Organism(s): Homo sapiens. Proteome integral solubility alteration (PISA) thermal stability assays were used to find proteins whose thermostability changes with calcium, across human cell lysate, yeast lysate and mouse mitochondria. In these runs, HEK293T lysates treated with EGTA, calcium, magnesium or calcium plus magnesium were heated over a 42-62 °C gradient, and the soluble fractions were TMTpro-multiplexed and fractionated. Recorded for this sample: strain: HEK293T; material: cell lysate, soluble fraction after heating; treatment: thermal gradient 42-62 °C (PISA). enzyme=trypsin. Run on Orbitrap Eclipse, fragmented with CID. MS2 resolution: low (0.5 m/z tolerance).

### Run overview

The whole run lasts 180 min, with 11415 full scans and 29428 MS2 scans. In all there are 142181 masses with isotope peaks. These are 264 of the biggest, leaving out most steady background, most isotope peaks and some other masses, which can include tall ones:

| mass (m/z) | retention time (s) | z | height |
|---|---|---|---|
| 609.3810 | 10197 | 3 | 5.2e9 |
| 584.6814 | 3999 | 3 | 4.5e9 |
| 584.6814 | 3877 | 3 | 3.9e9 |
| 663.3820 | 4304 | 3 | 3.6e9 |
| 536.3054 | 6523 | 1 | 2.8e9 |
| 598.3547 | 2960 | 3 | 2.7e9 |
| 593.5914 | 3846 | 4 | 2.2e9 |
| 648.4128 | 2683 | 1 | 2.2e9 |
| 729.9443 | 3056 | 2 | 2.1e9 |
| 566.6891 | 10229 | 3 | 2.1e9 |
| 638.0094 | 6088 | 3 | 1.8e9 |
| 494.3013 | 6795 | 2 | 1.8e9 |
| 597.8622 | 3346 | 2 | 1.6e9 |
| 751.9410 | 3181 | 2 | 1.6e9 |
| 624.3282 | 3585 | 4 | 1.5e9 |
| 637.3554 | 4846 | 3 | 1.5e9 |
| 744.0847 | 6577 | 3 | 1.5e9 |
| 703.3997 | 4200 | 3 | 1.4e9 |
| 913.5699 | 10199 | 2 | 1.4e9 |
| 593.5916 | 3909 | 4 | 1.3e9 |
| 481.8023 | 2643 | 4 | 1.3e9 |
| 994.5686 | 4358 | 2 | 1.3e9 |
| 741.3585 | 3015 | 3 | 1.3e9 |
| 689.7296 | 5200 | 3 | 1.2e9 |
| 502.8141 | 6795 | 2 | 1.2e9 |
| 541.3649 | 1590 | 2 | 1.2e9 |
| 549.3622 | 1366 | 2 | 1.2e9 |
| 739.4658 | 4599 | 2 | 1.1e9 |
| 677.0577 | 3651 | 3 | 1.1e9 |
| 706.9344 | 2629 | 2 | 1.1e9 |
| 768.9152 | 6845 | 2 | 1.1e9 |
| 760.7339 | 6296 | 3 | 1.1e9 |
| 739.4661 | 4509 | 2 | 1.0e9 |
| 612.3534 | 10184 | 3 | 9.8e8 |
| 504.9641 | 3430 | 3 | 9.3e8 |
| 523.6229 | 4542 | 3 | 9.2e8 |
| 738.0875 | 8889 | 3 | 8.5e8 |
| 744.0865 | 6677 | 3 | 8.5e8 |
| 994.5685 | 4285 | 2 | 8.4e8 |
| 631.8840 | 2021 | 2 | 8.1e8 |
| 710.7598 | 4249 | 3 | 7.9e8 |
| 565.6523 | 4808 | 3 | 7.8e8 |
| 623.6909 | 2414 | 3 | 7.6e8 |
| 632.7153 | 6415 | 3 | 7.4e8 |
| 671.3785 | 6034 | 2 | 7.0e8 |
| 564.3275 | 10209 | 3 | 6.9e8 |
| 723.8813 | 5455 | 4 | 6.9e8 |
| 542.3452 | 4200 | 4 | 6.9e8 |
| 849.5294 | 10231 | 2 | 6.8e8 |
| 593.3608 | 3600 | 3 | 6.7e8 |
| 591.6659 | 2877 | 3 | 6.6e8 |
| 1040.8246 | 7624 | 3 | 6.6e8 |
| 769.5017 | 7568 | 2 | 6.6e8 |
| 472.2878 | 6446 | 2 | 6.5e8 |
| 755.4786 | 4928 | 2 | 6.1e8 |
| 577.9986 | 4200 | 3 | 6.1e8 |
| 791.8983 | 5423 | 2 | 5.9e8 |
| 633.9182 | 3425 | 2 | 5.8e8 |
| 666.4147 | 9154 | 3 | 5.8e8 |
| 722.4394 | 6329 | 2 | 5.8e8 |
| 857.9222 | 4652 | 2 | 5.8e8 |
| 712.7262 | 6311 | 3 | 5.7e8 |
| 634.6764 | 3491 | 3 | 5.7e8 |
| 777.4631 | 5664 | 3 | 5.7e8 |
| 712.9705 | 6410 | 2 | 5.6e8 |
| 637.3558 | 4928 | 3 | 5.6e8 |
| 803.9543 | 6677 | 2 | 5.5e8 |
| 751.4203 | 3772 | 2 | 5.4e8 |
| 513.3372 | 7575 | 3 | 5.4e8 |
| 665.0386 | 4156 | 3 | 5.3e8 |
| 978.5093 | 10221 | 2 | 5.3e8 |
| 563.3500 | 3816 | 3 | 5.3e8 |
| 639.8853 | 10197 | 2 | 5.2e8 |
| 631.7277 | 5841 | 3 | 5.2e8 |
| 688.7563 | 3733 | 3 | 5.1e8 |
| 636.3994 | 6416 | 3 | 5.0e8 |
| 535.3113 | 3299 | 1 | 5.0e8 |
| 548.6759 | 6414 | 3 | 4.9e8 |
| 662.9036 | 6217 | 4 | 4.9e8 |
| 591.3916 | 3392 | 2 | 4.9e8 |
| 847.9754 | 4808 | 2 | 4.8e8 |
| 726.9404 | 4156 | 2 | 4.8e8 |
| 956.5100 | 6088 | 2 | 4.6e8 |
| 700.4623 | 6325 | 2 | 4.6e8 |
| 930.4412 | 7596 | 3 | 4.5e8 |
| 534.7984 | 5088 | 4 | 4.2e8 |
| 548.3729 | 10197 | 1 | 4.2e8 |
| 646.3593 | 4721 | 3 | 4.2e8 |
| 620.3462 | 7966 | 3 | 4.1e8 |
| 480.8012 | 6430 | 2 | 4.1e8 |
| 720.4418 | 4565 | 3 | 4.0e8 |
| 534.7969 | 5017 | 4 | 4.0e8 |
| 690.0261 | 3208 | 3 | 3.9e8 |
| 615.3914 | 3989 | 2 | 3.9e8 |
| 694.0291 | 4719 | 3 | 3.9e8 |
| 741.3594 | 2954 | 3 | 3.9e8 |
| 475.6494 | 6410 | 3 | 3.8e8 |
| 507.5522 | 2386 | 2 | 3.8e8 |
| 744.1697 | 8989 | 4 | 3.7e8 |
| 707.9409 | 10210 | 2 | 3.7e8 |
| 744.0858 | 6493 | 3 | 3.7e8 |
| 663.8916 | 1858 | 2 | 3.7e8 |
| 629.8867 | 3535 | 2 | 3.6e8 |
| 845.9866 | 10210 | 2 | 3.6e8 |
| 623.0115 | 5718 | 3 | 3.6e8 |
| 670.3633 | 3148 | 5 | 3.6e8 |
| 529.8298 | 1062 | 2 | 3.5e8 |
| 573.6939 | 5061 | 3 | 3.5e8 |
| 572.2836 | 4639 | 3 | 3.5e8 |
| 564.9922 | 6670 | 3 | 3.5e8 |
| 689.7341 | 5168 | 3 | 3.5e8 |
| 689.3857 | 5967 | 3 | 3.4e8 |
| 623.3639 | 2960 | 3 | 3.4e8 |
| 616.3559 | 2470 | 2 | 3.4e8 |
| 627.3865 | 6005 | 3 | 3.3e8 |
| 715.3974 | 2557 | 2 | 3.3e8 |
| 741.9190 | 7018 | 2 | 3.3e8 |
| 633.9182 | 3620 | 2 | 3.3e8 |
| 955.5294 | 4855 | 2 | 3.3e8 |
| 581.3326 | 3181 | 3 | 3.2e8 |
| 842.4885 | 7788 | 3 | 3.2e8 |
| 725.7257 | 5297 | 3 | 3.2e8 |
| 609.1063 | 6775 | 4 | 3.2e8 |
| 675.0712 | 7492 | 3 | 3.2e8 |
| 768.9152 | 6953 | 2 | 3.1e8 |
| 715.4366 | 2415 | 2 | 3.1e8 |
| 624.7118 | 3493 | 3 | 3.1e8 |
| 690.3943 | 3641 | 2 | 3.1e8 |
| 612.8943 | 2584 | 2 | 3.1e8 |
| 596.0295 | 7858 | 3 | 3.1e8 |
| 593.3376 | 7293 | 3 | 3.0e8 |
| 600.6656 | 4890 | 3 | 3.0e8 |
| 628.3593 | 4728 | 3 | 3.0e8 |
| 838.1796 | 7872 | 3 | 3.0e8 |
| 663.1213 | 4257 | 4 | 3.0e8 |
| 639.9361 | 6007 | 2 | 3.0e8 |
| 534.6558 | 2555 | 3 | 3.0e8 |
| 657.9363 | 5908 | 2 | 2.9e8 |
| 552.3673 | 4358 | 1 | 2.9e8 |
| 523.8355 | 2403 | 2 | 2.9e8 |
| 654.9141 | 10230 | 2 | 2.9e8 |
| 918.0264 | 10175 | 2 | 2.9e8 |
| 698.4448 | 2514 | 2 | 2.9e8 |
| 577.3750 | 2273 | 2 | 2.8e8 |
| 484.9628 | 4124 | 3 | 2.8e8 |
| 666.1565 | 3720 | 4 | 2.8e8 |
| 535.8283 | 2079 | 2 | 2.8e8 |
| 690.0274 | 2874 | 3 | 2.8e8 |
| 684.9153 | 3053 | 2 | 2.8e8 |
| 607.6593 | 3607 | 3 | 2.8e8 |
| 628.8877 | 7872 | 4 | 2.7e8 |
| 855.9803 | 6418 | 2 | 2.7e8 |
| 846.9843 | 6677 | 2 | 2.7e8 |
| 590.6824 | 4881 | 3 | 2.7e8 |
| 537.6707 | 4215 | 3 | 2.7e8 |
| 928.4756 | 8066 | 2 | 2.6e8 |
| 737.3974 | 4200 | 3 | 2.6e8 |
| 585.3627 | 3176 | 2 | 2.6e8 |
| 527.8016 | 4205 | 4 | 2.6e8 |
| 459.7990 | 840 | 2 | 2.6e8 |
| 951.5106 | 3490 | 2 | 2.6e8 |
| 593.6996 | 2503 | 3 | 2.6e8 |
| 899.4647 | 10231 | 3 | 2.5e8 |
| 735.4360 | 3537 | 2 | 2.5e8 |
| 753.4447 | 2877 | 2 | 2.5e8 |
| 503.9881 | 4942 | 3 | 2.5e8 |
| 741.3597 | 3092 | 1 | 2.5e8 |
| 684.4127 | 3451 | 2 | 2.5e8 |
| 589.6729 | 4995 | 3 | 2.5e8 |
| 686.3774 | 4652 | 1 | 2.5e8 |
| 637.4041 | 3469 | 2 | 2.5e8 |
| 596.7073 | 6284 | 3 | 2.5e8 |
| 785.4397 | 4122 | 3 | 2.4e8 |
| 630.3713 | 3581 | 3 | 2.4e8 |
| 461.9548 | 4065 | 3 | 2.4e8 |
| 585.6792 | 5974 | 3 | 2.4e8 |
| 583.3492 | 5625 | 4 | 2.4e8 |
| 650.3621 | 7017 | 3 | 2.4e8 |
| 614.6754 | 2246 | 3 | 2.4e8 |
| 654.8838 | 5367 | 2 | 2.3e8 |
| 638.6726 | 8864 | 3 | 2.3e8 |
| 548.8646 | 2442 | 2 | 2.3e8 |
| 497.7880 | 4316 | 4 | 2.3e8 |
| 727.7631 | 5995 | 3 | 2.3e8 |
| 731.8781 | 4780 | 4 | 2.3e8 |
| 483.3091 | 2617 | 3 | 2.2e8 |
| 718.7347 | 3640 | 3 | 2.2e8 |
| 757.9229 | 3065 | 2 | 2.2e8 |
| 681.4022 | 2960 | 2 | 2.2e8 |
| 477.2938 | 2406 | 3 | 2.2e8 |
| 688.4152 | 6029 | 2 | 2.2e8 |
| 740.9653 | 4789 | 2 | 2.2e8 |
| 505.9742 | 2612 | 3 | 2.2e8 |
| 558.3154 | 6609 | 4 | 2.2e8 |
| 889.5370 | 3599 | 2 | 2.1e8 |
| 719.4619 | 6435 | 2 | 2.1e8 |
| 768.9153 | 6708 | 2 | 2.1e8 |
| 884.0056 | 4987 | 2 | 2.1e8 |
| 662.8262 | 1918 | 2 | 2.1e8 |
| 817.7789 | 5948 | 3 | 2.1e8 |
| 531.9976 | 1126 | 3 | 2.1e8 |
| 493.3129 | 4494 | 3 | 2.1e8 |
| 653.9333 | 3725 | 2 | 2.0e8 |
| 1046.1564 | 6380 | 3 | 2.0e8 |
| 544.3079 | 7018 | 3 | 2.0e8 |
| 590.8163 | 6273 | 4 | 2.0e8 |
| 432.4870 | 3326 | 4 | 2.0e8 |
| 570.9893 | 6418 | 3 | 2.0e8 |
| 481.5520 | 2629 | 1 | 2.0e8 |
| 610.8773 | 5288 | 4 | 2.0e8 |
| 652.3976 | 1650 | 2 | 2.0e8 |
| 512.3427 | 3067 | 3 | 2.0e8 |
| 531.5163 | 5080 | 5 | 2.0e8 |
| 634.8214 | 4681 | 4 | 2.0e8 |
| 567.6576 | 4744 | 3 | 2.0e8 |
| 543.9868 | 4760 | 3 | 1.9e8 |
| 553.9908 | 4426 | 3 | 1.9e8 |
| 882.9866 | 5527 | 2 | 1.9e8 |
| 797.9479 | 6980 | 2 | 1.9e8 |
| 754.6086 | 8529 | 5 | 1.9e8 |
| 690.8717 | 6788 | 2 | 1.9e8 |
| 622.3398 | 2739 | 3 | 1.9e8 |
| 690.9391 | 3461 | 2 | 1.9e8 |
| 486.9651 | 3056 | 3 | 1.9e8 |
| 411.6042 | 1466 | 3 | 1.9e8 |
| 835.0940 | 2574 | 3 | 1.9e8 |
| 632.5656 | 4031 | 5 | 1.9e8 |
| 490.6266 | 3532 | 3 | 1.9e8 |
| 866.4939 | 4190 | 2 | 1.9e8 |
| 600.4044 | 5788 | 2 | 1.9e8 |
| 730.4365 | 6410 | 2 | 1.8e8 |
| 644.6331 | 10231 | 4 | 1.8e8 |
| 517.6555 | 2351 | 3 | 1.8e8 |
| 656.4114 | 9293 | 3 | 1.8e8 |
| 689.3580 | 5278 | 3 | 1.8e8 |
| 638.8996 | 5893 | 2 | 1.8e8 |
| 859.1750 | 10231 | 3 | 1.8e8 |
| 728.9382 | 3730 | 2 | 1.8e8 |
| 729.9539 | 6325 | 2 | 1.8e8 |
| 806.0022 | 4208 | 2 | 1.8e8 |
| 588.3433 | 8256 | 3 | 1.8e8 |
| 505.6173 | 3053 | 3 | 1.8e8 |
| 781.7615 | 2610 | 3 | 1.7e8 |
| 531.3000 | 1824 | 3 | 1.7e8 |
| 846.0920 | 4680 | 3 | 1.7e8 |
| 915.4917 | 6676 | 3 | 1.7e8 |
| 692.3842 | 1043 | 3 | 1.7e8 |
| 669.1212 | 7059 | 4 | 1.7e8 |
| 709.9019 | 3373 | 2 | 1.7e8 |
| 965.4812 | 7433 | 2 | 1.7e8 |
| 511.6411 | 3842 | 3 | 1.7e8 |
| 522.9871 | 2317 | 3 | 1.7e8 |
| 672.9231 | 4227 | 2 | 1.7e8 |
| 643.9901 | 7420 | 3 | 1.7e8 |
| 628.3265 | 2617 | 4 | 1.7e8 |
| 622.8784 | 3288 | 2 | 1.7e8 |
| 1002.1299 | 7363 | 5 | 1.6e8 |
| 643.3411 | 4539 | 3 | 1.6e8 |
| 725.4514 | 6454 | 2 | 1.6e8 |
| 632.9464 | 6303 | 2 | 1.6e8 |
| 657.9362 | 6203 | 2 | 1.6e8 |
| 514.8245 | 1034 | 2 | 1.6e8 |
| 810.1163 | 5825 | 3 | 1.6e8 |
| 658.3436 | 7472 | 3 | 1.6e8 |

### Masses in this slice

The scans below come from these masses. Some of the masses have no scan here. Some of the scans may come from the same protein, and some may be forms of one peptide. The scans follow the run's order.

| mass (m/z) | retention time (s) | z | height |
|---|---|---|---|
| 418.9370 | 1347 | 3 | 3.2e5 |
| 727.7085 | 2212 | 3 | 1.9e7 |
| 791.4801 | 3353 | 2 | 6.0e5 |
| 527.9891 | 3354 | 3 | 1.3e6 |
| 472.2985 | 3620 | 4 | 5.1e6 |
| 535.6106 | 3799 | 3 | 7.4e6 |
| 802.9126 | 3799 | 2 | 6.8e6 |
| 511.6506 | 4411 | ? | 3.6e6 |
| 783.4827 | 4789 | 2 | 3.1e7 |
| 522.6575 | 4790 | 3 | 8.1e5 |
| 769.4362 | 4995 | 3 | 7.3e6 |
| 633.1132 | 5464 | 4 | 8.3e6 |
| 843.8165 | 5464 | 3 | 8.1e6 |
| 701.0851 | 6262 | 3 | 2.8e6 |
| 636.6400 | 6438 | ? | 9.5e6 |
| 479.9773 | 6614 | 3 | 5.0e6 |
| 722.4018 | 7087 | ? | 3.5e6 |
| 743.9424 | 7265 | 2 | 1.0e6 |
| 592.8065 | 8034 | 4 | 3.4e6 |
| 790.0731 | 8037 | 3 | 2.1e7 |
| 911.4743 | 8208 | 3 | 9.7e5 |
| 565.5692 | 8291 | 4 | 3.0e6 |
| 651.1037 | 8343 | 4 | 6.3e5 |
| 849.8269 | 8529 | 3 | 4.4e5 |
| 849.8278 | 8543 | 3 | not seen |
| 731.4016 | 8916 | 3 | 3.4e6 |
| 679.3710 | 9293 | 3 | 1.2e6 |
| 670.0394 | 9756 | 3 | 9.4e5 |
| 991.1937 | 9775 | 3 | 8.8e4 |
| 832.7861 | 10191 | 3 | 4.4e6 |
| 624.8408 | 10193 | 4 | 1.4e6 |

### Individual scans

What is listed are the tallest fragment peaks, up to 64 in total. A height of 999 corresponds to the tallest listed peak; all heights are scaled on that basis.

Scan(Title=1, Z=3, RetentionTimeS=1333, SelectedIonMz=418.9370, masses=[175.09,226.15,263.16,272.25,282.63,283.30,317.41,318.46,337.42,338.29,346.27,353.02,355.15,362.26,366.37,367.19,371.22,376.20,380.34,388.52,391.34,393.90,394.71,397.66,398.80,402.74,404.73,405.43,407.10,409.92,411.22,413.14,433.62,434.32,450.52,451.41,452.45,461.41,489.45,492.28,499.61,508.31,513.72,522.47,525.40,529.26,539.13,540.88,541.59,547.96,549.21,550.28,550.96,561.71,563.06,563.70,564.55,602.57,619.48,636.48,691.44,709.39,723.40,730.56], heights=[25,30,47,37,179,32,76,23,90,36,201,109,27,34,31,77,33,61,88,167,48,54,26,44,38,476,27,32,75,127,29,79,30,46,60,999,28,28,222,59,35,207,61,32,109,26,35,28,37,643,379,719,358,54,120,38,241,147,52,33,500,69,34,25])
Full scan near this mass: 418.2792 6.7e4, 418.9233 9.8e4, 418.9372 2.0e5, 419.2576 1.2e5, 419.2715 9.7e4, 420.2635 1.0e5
ID: [TMTpro]-ALLQPRPR
Chance of being right: 0.75
Alternatives: none of these, 0.25
From: NF-kappa-B inhibitor beta (NFKBIB, Q15653), if the peptide is right
Ion assignments:
272.25 y2
376.20 b1
461.41 a2
489.45 b2
508.31 y4-NH3
525.40 y4
602.57 b3
730.56 b4

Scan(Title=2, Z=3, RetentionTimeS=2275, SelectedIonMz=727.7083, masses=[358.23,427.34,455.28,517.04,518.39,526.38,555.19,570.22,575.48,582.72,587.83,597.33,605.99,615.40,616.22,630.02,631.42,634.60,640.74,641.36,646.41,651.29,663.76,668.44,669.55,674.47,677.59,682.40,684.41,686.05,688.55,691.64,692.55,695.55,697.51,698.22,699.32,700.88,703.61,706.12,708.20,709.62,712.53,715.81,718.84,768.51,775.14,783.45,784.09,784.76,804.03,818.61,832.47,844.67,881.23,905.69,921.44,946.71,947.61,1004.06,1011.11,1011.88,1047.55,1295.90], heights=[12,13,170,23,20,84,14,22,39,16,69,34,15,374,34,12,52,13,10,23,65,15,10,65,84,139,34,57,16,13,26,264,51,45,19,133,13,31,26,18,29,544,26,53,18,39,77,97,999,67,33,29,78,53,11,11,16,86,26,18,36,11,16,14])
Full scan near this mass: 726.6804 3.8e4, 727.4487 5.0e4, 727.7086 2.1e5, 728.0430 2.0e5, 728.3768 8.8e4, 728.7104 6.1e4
ID: unidentified

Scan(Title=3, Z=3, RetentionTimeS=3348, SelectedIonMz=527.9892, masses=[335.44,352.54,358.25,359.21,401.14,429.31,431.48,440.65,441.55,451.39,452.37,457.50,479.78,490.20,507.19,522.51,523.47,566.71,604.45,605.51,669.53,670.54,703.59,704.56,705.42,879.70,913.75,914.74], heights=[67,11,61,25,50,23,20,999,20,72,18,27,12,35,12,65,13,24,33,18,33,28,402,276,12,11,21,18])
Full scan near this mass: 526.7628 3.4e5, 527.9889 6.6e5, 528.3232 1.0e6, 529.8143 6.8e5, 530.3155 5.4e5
ID: [TMTpro]-EAVVPIM[Oxidation]AK[TMTpro]
Chance of being right: 0.99
Alternatives: none found
From: Lysosomal thioesterase PPT2 (PPT2, Q9UMR5)
Ion assignments:
335.44 y3^2
440.65 y5^2
451.39 y1
452.37 y1 iso1
457.50 b6^2
490.20 y6^2
522.51 y2
523.47 y2 iso1
604.45 b3
669.53 y3
703.59 b4
879.70 y5
913.75 b6

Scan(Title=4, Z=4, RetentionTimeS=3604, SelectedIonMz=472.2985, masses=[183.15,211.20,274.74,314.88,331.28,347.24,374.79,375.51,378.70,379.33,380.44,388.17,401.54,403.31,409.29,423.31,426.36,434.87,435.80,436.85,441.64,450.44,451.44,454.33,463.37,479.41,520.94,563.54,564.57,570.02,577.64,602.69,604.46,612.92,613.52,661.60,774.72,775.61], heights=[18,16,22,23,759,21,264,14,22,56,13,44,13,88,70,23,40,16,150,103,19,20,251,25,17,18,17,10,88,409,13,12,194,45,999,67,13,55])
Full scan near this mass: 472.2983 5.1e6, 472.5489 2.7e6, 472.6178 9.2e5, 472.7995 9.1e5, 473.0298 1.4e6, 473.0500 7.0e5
ID: [TMTpro]-REAALPPVSPLK[TMTpro]
Chance of being right: 0.99
Alternatives: none found
From: Eukaryotic translation initiation factor 4 gamma 1 (EIF4G1, Q04637)
Ion assignments:
331.28 b3^2 or y3^2
374.79 y4^2
423.31 b5^2
451.44 y1
564.57 y2
570.02 b8^2
604.46 b9-H2O^2 or y9-H2O^2
613.52 y9^2 or b9^2

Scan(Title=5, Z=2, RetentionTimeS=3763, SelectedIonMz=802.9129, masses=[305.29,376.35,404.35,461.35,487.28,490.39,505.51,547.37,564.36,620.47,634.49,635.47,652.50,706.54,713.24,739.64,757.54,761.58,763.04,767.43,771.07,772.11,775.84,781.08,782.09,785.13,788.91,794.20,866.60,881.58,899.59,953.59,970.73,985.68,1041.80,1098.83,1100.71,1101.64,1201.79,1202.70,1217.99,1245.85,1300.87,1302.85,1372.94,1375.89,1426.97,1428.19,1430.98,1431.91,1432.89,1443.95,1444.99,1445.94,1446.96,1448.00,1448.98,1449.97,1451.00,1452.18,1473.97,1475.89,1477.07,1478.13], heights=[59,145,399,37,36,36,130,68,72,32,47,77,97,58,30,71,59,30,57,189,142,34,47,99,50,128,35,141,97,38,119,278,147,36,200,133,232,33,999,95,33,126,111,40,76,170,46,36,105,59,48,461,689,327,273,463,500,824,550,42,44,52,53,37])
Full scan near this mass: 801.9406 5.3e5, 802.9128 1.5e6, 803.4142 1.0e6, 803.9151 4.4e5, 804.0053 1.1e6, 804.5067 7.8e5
ID: [TMTpro]-VTFSC[Carbamidomethyl]AAGFGQR
Chance of being right: 0.99
Alternatives: none found
From: Dynactin subunit 1 (DCTN1, Q14203)
Ion assignments:
376.35 a1
404.35 b1
490.39 y4-NH3
505.51 b2
547.37 y5-NH3
564.36 y5
634.49 b3-H2O
635.47 y6
652.50 b3
706.54 y7
739.64 b4
794.20 p-H2O^2
866.60 y8
881.58 b5-H2O
899.59 b5
953.59 y9
970.73 b6
1041.80 b7
1098.83 b8
1100.71 y10
1101.64 y10 iso1
1201.79 y11
1202.70 y11 iso1
1245.85 b9
1302.85 b10
1430.98 b11
1431.91 b11 iso1

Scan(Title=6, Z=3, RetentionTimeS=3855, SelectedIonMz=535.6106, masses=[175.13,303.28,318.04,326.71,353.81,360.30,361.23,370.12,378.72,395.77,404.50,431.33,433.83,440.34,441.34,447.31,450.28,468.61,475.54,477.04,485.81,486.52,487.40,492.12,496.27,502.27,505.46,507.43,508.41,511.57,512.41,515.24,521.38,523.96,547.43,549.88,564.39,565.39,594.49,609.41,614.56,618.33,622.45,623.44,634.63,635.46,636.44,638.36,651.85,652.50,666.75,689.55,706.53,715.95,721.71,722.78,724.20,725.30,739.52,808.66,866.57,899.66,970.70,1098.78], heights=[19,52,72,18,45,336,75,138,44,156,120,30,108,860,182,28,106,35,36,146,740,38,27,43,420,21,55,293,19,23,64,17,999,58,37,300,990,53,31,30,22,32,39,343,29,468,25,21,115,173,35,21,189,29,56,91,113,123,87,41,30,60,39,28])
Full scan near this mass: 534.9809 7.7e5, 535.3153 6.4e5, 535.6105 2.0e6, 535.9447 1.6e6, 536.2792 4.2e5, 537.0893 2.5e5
Same neutral mass as scan 5, in a different charge state, but 2 min later. The peaks in common include scan 5's b4, b5, b6, b8, y5, y6, y7 and y8.
ID: [TMTpro]-VTFSC[Carbamidomethyl]AAGFGQR
Chance of being right: 0.99
Alternatives: none found
From: Dynactin subunit 1 (DCTN1, Q14203)
Ion assignments:
175.13 y1
303.28 y2
353.81 y7^2
360.30 y3
361.23 y3 iso1
404.50 b1
433.83 y8^2
450.28 b5^2
477.04 b6-H2O^2 or y9^2
485.81 b6^2
505.46 b2
507.43 y4
508.41 y4 iso1
512.41 b7-H2O^2
521.38 b7^2
547.43 y5-NH3
549.88 b8^2
564.39 y5
565.39 y5 iso1
614.56 b9-H2O^2
623.44 b9^2
635.46 y6
636.44 y6 iso1
651.85 b10^2
652.50 b3
706.53 y7
715.95 b11^2
739.52 b4
866.57 y8
899.66 b5
970.70 b6
1098.78 b8

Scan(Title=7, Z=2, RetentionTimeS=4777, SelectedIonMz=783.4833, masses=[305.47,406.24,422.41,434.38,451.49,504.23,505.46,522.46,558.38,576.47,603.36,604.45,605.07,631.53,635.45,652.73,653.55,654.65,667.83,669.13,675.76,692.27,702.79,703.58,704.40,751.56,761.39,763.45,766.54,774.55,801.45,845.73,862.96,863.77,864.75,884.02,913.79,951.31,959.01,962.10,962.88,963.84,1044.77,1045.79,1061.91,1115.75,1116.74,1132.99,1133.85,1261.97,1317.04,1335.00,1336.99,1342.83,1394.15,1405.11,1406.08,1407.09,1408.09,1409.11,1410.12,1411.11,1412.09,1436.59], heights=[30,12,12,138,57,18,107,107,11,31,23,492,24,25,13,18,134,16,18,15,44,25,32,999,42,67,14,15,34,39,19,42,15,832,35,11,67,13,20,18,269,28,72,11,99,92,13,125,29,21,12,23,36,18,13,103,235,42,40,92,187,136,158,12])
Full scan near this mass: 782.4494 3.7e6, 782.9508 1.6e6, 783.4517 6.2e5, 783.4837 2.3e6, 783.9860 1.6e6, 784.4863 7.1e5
Against scan 3, the neutral mass is about 15.99 Da lighter. Recurring here: scan 3's b3, b4, b6, y1 and y2. Moved by the same mass: scan 3's y3 to 653.55, y5 to 863.77.
ID: [TMTpro]-EAVVPIMAK[TMTpro]
Chance of being right: 0.99
Alternatives: none found
From: Lysosomal thioesterase PPT2 (PPT2, Q9UMR5)
Ion assignments:
434.38 b1
451.49 y1
505.46 b2
522.46 y2
576.47 a3
604.45 b3
653.55 y3
654.65 y3 iso1
703.58 b4
704.40 b4 iso1
766.54 y4
774.55 p-H2O^2
845.73 y5-H2O
863.77 y5
864.75 y5 iso1
913.79 b6
962.88 y6
963.84 y6 iso1
1061.91 y7
1115.75 b8
1116.74 b8 iso1
1132.99 y8
1133.85 y8 iso1

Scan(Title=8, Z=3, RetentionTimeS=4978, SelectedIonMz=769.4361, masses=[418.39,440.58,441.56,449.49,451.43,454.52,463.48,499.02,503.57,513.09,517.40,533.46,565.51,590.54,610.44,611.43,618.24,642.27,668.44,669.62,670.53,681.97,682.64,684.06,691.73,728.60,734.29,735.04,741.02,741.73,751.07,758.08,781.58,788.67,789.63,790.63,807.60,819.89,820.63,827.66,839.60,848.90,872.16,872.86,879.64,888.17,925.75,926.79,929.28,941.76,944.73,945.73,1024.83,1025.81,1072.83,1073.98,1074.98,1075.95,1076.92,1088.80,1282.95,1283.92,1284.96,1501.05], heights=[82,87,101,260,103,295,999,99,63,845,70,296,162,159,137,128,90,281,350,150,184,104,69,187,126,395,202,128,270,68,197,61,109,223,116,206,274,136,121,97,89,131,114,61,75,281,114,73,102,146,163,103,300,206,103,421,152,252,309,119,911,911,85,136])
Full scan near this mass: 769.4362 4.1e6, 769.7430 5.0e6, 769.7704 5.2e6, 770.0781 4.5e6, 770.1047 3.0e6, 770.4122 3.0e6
ID: [TMTpro]-ITAPTHVPLQYIGPNQPR
Chance of being right: 0.99
Alternatives: none found
From: Serine--tRNA ligase, mitochondrial (SARS2, Q9NP81)
Ion assignments:
418.39 b1
463.48 b6^2
513.09 b7^2
590.54 b3
618.24 b9^2
642.27 y11^2
668.44 y6
681.97 b10^2
691.73 y12^2
781.58 y7
788.67 b5
789.63 b5 iso1
848.90 b13^2
888.17 b14-H2O^2
925.75 b6
926.79 b6 iso1
944.73 y8
945.73 y8 iso1
1024.83 b7
1025.81 b7 iso1
1072.83 y9
1282.95 y11
1283.92 y11 iso1

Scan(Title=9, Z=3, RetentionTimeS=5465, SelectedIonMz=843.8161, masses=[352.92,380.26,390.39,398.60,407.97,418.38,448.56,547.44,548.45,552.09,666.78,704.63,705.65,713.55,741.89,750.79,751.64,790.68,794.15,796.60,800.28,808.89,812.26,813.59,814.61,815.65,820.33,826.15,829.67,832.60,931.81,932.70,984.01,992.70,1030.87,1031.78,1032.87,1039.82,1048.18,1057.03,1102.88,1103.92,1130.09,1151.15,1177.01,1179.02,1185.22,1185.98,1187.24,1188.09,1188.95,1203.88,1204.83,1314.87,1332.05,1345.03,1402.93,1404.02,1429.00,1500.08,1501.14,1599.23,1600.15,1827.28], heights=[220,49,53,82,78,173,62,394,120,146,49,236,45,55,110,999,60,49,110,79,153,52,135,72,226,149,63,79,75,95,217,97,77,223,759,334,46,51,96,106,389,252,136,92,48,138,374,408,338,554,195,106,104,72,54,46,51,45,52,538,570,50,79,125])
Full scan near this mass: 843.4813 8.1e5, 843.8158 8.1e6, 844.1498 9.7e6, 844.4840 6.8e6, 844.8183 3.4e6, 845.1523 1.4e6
ID: [TMTpro]-IEPSTVVPAQTPWDK[TMTpro]PR
Chance of being right: 0.99
Alternatives: none found
From: Presequence protease, mitochondrial (PITRM1, Q5JRX3)
Ion assignments:
352.92 y3^2
390.39 a1
418.38 b1
547.44 b2
548.45 b2 iso1
552.09 y6^2
666.78 y8^2
704.63 y3
713.55 b4-H2O
741.89 y10-H2O^2
750.79 y10^2
800.28 y11^2
814.61 b5-H2O
815.65 b5-H2O iso1
832.60 b5
931.81 b6
932.70 b6 iso1
1030.87 b7
1031.78 b7 iso1
1057.03 y16^2
1102.88 y6
1103.92 y6 iso1
1130.09 b15^2
1185.98 y7-H2O
1203.88 y7
1314.87 y8-NH3
1332.05 y8
1402.93 y9
1404.02 y9 iso1
1500.08 y10
1501.14 y10 iso1
1599.23 y11

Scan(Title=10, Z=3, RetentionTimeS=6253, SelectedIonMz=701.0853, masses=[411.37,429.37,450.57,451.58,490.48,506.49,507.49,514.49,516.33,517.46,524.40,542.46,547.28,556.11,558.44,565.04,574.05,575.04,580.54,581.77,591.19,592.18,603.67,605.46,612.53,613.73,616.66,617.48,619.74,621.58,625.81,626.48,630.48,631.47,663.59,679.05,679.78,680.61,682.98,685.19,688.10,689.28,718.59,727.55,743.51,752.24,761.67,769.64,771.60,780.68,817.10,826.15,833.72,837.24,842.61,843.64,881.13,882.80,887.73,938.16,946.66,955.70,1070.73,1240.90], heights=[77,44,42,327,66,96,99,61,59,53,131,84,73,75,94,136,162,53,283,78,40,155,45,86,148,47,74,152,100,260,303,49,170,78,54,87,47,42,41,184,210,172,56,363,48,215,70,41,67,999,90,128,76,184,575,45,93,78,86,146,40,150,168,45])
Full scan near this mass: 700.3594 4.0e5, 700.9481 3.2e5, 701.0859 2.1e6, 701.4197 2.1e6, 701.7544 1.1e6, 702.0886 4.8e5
ID: LLTTIGK[TMTpro]DLDFEK[TMTpro]
Chance of being right: 0.99
Alternatives: none found
From: Eukaryotic translation initiation factor 4 gamma 1 (EIF4G1, Q04637) (or a close relative)
Ion assignments:
411.37 b4-H2O
429.37 b4
451.58 y1
507.49 b7-H2O^2
514.49 a5
524.40 b5-H2O
542.46 b5
565.04 b8-H2O^2
574.05 b8^2
580.54 y2
592.18 y10^3
621.58 b9-H2O^2
625.81 y11^3
630.48 b9^2
679.05 b10-H2O^2
688.10 b10^2
727.55 y3
752.24 y7^2
761.67 b11^2
771.60 y8-H2O^2
780.68 y8^2
817.10 b12-H2O^2
826.15 b12^2
837.24 y9^2
842.61 y4
843.64 y4 iso1
887.73 y10^2
938.16 y11^2
955.70 y5
1070.73 y6

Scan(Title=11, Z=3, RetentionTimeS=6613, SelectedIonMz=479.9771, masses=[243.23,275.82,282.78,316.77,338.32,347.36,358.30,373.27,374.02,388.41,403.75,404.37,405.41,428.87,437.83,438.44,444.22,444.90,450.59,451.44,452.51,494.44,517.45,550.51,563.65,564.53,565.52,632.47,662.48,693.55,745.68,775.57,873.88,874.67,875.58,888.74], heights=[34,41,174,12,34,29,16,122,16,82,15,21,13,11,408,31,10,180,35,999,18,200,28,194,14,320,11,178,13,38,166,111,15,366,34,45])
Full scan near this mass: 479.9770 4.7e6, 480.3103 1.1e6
ID: [TMTpro]-VLDLELK[TMTpro]
Chance of being right: 0.99
Alternatives: none found
From: Annexin A1 (ANXA1, P04083)
Ion assignments:
282.78 y2^2
347.36 y3^2
373.27 b4^2
404.37 b1
437.83 b5^2
451.44 y1
452.51 y1 iso1
494.44 b6^2
517.45 b2
564.53 y2
565.52 y2 iso1
632.47 b3
693.55 y3
745.68 b4
874.67 b5
875.58 b5 iso1

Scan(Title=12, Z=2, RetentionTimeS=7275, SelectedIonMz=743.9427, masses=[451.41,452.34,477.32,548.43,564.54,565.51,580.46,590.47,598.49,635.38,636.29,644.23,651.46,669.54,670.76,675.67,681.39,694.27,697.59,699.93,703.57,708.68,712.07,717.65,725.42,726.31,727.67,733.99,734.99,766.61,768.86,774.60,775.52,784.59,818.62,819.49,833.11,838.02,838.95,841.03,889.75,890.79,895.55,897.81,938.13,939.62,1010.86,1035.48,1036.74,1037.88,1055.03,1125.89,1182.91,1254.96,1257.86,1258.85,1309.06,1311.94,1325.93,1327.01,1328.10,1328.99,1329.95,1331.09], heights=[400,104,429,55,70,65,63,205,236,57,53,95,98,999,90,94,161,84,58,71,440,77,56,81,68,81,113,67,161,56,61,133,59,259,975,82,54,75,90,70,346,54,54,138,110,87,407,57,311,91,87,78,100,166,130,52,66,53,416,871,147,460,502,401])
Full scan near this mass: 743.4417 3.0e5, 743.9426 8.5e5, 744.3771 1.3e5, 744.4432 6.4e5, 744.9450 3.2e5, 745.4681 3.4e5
ID: [TMTpro]-GDLLDAFK[TMTpro]
Chance of being right: 0.99
Alternatives: none found
From: Eukaryotic translation initiation factor 4 gamma 1 (EIF4G1, Q04637)
Ion assignments:
451.41 y1
452.34 y1 iso1
477.32 b2
580.46 y2-H2O
590.47 b3
598.49 y2
651.46 y3-H2O
669.54 y3
703.57 b4
734.99 p-H2O^2
766.61 y4-H2O
784.59 y4
818.62 b5
819.49 b5 iso1
889.75 b6
890.79 b6 iso1
897.81 y5
1010.86 y6
1036.74 b7
1037.88 b7 iso1
1125.89 y7

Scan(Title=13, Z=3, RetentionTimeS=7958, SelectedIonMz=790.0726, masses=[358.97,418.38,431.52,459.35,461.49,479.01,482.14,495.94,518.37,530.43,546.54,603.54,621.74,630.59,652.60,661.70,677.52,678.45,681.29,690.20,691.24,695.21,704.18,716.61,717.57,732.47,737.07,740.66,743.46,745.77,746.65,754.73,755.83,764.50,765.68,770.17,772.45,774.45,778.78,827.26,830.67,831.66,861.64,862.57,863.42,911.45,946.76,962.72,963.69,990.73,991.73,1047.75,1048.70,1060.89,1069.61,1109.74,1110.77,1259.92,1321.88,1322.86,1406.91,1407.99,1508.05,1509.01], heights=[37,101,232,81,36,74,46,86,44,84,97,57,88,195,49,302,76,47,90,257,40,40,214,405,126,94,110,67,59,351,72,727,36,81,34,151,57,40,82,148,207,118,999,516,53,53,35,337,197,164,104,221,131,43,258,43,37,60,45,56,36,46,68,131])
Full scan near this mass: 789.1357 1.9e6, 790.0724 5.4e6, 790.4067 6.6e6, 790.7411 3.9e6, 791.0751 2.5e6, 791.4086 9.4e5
ID: [TMTpro]-LQGINC[Carbamidomethyl]GPDFTPSFANLGR
Chance of being right: 0.99
Alternatives: none found
From: Eukaryotic translation initiation factor 4 gamma 1 (EIF4G1, Q04637)
Ion assignments:
418.38 b1
431.52 y8^2
459.35 y4
482.14 y9^2
495.94 b6^2
530.43 y5
546.54 b2
603.54 b3
621.74 b9-H2O^2
630.59 b9^2
652.60 y12-H2O^2
661.70 y12^2
677.52 y6
690.20 y13^2
695.21 b10-H2O^2
704.18 b10^2
716.61 b4
717.57 b4 iso1
745.77 b11-H2O^2
754.73 b11^2
764.50 y7
765.68 y7 iso1
770.17 y14^2
827.26 y15^2
830.67 b5
831.66 b5 iso1
861.64 y8
862.57 y8 iso1
946.76 b15-H2O^2
962.72 y9
963.69 y9 iso1
990.73 b6
991.73 b6 iso1
1047.75 b7
1048.70 b7 iso1
1109.74 y10
1110.77 y10 iso1
1259.92 b9
1321.88 y12
1406.91 b10
1508.05 b11

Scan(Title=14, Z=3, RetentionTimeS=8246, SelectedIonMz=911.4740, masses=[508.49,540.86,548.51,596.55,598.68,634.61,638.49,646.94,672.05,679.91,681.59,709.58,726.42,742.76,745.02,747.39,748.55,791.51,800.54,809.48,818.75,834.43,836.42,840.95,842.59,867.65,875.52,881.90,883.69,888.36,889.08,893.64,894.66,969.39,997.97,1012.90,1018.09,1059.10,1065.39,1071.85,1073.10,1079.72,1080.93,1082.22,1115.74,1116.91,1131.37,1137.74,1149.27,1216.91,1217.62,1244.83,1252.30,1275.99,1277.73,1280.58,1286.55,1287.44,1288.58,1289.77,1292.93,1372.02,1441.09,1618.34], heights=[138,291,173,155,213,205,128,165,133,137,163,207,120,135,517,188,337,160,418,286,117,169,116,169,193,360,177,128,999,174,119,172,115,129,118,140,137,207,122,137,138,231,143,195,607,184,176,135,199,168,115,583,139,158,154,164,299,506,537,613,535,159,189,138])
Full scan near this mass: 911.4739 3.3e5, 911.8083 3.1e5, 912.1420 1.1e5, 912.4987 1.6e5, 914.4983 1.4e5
ID: [TMTpro]-MC[Carbamidomethyl]ISGFDEPVPDLC[Carbamidomethyl]SLK[TMTpro]R
Chance of being right: 0.99
Alternatives: none found
From: tRNA-splicing endonuclease subunit Sen54 (TSEN54, Q7Z6J9)
Ion assignments:
596.55 b2
598.68 y7^2
681.59 a3
709.58 b3
745.02 y10^2
883.69 b13^2
969.39 y14^2
1012.90 y15^2
1115.74 b7
1116.91 b7 iso1
1149.27 y17^2
1244.83 b8
1292.93 y8

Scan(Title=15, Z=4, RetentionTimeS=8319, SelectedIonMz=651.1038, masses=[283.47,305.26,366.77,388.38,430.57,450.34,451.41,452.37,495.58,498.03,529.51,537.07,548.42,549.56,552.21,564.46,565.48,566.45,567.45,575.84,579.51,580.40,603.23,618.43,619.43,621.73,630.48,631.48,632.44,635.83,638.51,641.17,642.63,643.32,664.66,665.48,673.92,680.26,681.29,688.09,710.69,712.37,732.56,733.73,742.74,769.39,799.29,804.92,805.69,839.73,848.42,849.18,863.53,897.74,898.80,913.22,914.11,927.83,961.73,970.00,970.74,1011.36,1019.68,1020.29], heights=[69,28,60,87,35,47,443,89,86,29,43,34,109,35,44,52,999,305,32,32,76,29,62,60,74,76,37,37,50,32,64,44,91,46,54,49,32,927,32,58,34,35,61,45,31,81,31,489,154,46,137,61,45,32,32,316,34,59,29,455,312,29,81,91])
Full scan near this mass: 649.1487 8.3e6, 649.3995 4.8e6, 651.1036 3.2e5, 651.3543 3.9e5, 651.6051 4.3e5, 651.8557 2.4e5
ID: [TMTpro]-QWLQEIDRYASENVNK[TMTpro]
Chance of being right: 0.99
Alternatives: none found
From: Ras-related protein Rab-1A (RAB1A, P62820) (or a close relative)
Ion assignments:
451.41 y1
452.37 y1 iso1
495.58 b5^2
548.42 y2-NH3
549.56 y2-NH3 iso1
565.48 y2
566.45 y2 iso1
619.43 b2
664.66 y3
732.56 b3
769.39 b9^2
804.92 b10^2
848.42 b11^2

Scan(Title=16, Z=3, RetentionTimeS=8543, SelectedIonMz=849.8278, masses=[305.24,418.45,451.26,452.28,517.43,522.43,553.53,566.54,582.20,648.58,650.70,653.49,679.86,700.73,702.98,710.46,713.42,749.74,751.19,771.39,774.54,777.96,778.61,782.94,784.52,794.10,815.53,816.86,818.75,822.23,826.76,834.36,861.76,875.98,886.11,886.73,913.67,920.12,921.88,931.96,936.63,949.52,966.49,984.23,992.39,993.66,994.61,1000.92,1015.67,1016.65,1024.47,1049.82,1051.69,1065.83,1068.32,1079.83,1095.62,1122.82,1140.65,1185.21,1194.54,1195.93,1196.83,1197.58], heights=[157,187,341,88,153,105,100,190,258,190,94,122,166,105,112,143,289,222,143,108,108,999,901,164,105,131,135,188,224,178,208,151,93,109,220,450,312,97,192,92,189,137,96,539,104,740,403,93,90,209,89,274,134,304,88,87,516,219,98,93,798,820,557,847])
ID: [TMTpro]-LVMEPTFK[TMTpro]PWQMK[TMTpro]
Chance of being right: 0.99
Alternatives: none found
From: Presequence protease, mitochondrial (PITRM1, Q5JRX3)
Ion assignments:
418.45 b1
451.26 y1
452.28 y1 iso1
517.43 b2
648.58 b3
710.46 y3
713.42 y6^2
777.96 b8^2
826.76 b9^2
886.11 y9^2
993.66 y5
994.61 y5 iso1
1065.83 y12^2
1122.82 b7

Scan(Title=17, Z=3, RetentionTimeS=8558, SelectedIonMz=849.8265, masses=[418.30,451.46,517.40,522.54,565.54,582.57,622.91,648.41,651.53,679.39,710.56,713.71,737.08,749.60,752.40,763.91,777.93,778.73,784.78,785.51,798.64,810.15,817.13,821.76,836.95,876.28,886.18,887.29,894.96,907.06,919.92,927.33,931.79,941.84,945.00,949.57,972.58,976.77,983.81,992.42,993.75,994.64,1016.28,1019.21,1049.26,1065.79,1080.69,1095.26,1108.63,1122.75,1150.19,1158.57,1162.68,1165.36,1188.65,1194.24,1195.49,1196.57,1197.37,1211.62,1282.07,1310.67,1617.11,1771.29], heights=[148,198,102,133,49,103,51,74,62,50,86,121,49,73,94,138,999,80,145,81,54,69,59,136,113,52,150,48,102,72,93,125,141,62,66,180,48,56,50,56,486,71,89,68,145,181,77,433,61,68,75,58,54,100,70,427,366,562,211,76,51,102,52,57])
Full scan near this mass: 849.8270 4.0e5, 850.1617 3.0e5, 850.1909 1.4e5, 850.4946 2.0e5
Same precursor as scan 16 and at about the same time. The peaks in common include that scan's b7, b8^2, y1, y3, y5, y6^2, y9^2 and y12^2.
ID: [TMTpro]-LVMEPTFK[TMTpro]PWQMK[TMTpro]
Chance of being right: 0.99
Alternatives: none found
From: Presequence protease, mitochondrial (PITRM1, Q5JRX3)
Ion assignments:
418.30 b1
451.46 y1
517.40 b2
565.54 y2-NH3
582.57 y2
648.41 b3
710.56 y3
713.71 y6^2
749.60 a4
777.93 b8^2
886.18 y9^2
919.92 b10^2
941.84 y10-H2O^2
976.77 y5-NH3
983.81 b11^2
993.75 y5
994.64 y5 iso1
1016.28 y11^2
1049.26 b12^2
1065.79 y12^2
1122.75 b7
1771.29 y9

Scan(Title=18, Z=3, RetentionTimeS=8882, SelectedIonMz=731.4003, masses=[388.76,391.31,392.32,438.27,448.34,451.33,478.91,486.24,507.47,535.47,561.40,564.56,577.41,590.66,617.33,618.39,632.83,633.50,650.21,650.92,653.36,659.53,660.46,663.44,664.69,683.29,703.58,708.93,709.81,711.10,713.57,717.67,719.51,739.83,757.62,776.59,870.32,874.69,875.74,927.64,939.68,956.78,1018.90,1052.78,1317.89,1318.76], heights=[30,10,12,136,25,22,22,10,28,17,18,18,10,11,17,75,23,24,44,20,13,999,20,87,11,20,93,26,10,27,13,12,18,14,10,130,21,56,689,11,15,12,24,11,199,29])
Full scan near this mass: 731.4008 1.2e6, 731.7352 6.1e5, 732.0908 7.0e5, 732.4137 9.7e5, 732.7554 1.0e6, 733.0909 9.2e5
ID: [TMTpro]-DGSVLVPPALQSYLGTDR
Chance of being right: 0.99
Alternatives: none found
From: Serine--tRNA ligase, mitochondrial (SARS2, Q9NP81)
Ion assignments:
438.27 b6^2
448.34 y4
618.39 b10-H2O^2
659.53 y12^2
663.44 b4
708.93 y13^2
776.59 b5
875.74 b6
1317.89 y12
1318.76 y12 iso1

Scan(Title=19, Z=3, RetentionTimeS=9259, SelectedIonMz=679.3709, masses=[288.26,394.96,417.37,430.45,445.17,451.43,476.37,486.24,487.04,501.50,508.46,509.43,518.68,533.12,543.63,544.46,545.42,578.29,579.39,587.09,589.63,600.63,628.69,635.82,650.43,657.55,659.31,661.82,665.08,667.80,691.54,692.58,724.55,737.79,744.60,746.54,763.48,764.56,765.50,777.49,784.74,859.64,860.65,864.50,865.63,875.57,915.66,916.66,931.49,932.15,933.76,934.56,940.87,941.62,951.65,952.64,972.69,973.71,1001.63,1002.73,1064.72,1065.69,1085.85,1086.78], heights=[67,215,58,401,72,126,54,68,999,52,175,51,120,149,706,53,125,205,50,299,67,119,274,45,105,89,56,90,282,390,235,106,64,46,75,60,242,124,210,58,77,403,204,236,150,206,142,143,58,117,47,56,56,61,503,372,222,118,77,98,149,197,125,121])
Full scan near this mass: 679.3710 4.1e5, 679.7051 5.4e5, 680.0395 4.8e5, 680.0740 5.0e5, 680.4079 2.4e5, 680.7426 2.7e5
ID: [TMTpro]-SADLPAIISTW[Dioxidation]QELR
Chance of being right: 0.90
Alternatives: none found
From: Serine--tRNA ligase, mitochondrial (SARS2, Q9NP81)
Ion assignments:
288.26 y2
394.96 b5^2
417.37 y3
430.45 b6^2
476.37 y7^2
487.04 b7^2
533.12 y8^2
543.63 b8^2
545.42 y4
587.09 b9^2
589.63 y9^2
628.69 b10-H2O^2
691.54 b4
692.58 b4 iso1
763.48 y5
764.56 y5 iso1
859.64 b6
860.65 b6 iso1
864.50 y6
865.63 y6 iso1
934.56 y7-NH3
951.65 y7
952.64 y7 iso1
972.69 b7
973.71 b7 iso1
1064.72 y8
1085.85 b8

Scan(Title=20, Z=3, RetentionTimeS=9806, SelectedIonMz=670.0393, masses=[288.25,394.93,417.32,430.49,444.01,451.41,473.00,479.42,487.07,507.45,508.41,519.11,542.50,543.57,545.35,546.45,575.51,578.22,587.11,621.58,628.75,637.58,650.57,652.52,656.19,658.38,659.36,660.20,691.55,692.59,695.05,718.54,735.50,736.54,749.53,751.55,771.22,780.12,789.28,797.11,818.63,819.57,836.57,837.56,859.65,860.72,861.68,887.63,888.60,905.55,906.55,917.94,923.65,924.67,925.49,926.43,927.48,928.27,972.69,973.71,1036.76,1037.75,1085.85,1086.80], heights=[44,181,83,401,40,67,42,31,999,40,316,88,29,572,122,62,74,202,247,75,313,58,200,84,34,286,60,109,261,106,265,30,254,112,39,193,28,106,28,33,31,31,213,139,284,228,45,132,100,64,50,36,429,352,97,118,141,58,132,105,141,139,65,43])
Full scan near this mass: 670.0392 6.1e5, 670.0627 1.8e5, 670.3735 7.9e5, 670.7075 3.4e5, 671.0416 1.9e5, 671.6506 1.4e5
Relative to scan 19, the neutral mass is about 27.99 Da lighter. Recurring here: that scan's b7, b7^2, b8, b8^2, b9^2, y2, y3 and y4. Shifted by that mass, divided by the ion's charge: that scan's y5 to 735.50, y6 to 836.57, y7 to 923.65, y8 to 1036.76, y8^2 to 519.11.
ID: [TMTpro]-SADLPAIISTW[Trp->Kynurenin]QELR
Chance of being right: 0.90
Alternatives: none found
From: Serine--tRNA ligase, mitochondrial (SARS2, Q9NP81)
Ion assignments:
288.25 y2
417.32 y3
430.49 b6^2
487.07 b7^2
519.11 y8^2
543.57 b8^2
545.35 y4
575.51 y9^2
578.22 b9-H2O^2
587.11 b9^2
628.75 b10-H2O^2
637.58 b10^2
650.57 y11-H2O^2
691.55 b4
692.59 b4 iso1
718.54 y5-NH3
735.50 y5
736.54 y5 iso1
818.63 y6-H2O
819.57 y6-NH3
836.57 y6
837.56 y6 iso1
859.65 b6
905.55 y7-H2O
923.65 y7
972.69 b7
973.71 b7 iso1
1036.76 y8
1085.85 b8
1086.80 b8 iso1

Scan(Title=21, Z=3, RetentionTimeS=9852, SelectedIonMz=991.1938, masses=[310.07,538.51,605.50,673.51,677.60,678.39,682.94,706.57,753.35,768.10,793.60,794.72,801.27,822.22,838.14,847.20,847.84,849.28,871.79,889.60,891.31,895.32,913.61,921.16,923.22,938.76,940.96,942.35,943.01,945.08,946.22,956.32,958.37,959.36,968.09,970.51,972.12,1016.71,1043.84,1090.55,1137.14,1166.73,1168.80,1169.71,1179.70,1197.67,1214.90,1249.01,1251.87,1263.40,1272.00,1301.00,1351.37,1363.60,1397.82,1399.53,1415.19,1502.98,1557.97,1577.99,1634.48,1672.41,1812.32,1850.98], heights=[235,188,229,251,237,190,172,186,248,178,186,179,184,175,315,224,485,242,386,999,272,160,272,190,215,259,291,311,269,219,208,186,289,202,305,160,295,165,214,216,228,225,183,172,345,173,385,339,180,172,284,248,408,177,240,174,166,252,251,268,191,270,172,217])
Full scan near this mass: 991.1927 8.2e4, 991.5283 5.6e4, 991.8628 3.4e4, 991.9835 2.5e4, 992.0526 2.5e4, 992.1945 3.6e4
ID: [TMTpro]-VTEPSAPC[Carbamidomethyl]QALVSIGDLQATFHGIR
Chance of being right: 0.90
Alternatives: none found
From: Serine/threonine-protein phosphatase 6 regulatory subunit 1 (PPP6R1, Q9UPN7)
Ion assignments:
889.60 b6
913.61 y17^2
1197.67 y11-NH3
1214.90 y11
1397.82 y13-NH3
1399.53 b24^2
1557.97 b12

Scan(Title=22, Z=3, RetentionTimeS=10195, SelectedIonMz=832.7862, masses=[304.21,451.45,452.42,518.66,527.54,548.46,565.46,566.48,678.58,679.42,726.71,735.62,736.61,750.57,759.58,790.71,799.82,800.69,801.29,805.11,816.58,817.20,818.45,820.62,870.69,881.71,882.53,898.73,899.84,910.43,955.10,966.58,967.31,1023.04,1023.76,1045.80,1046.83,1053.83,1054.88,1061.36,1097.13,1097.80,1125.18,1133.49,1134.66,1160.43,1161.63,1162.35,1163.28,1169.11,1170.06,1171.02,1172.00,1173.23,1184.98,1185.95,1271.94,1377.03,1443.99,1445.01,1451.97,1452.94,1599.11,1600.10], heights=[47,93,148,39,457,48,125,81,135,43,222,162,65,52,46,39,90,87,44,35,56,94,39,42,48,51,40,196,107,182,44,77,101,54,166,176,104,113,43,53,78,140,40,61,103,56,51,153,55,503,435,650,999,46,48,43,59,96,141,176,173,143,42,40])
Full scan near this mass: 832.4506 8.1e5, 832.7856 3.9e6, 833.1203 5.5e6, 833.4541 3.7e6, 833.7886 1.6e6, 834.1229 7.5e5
ID: [TMTpro]-FLLGYFPWDSTK[TMTpro]EER
Chance of being right: 0.99
Alternatives: none found
From: TBC1 domain family member 15 (TBC1D15, Q8TC07)
Ion assignments:
304.21 y2
452.42 b1
527.54 y6^2
565.46 b2
678.58 b3
679.42 b3 iso1
726.71 y9^2
735.62 b4
736.61 b4 iso1
816.58 b11^2
870.69 a5
898.73 b5
899.84 b5 iso1
910.43 y12^2
1045.80 b6
1046.83 b6 iso1
1053.83 y6
1054.88 y6 iso1
1097.13 b13^2
1443.99 b9
1451.97 y9
1452.94 y9 iso1
1599.11 y10
1600.10 y10 iso1

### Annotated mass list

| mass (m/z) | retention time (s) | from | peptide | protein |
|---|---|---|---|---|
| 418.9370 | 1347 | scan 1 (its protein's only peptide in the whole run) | [TMTpro]-ALLQPRPR (uncertain) | NFKBIB, if the peptide is right (rests on one peptide) |
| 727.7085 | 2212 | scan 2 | unknown | - |
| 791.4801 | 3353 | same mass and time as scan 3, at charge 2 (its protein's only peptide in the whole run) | [TMTpro]-EAVVPIM[Oxidation]AK[TMTpro] | PPT2 (rests on one peptide) |
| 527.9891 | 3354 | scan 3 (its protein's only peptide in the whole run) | [TMTpro]-EAVVPIM[Oxidation]AK[TMTpro] | PPT2 (rests on one peptide) |
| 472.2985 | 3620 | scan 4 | [TMTpro]-REAALPPVSPLK[TMTpro] | EIF4G1 |
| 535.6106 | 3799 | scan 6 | [TMTpro]-VTFSC[Carbamidomethyl]AAGFGQR | DCTN1 |
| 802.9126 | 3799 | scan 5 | [TMTpro]-VTFSC[Carbamidomethyl]AAGFGQR | DCTN1 |
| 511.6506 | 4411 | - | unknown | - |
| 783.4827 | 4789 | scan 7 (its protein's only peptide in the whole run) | [TMTpro]-EAVVPIMAK[TMTpro] | PPT2 (rests on one peptide) |
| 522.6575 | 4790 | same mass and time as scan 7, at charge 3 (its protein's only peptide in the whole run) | [TMTpro]-EAVVPIMAK[TMTpro] | PPT2 (rests on one peptide) |
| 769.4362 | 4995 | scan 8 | [TMTpro]-ITAPTHVPLQYIGPNQPR | SARS2 |
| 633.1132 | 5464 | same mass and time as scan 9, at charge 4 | [TMTpro]-IEPSTVVPAQTPWDK[TMTpro]PR | PITRM1 |
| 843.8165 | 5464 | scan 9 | [TMTpro]-IEPSTVVPAQTPWDK[TMTpro]PR | PITRM1 |
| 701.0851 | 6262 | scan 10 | LLTTIGK[TMTpro]DLDFEK[TMTpro] | EIF4G1 (or a close relative) |
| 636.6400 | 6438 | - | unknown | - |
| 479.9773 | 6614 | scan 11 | [TMTpro]-VLDLELK[TMTpro] | ANXA1 |
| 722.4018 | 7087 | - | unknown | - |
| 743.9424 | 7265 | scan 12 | [TMTpro]-GDLLDAFK[TMTpro] | EIF4G1 |
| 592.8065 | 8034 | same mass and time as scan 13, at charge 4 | [TMTpro]-LQGINC[Carbamidomethyl]GPDFTPSFANLGR | EIF4G1 |
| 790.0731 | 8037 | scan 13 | [TMTpro]-LQGINC[Carbamidomethyl]GPDFTPSFANLGR | EIF4G1 |
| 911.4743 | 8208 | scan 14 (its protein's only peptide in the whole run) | [TMTpro]-MC[Carbamidomethyl]ISGFDEPVPDLC[Carbamidomethyl]SLK[TMTpro]R | TSEN54 (rests on one peptide) |
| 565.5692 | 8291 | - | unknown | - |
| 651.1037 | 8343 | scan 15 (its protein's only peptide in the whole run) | [TMTpro]-QWLQEIDRYASENVNK[TMTpro] | RAB1A (or a close relative) (rests on one peptide) |
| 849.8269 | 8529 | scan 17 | [TMTpro]-LVMEPTFK[TMTpro]PWQMK[TMTpro] | PITRM1 |
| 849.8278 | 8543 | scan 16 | [TMTpro]-LVMEPTFK[TMTpro]PWQMK[TMTpro] | PITRM1 |
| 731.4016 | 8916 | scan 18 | [TMTpro]-DGSVLVPPALQSYLGTDR | SARS2 |
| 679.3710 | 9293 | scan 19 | [TMTpro]-SADLPAIISTW[Dioxidation]QELR | SARS2 |
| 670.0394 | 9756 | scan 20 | [TMTpro]-SADLPAIISTW[Trp->Kynurenin]QELR | SARS2 |
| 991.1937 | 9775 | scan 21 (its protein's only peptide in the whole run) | [TMTpro]-VTEPSAPC[Carbamidomethyl]QALVSIGDLQATFHGIR | PPP6R1 (rests on one peptide) |
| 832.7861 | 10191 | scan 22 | [TMTpro]-FLLGYFPWDSTK[TMTpro]EER | TBC1D15 |
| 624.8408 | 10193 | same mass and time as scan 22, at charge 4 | [TMTpro]-FLLGYFPWDSTK[TMTpro]EER | TBC1D15 |

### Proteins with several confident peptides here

- Scans 4, 10, 12 and 13: 4 peptides of Eukaryotic translation initiation factor 4 gamma 1 (EIF4G1, Q04637). These scans cover residues 528-535, 657-675, 938-950 and 1223-1234 of its 1599 residues. 1 of the peptides could also come from a close relative.
- Scans 8, 18, 19 and 20: 3 peptides of Serine--tRNA ligase, mitochondrial (SARS2, Q9NP81). These scans cover residues 83-97 and 472-507 of its 518 residues.
- Scans 9, 16 and 17: 2 peptides of Presequence protease, mitochondrial (PITRM1, Q5JRX3). These scans cover residues 291-307 and 842-854 of its 1037 residues.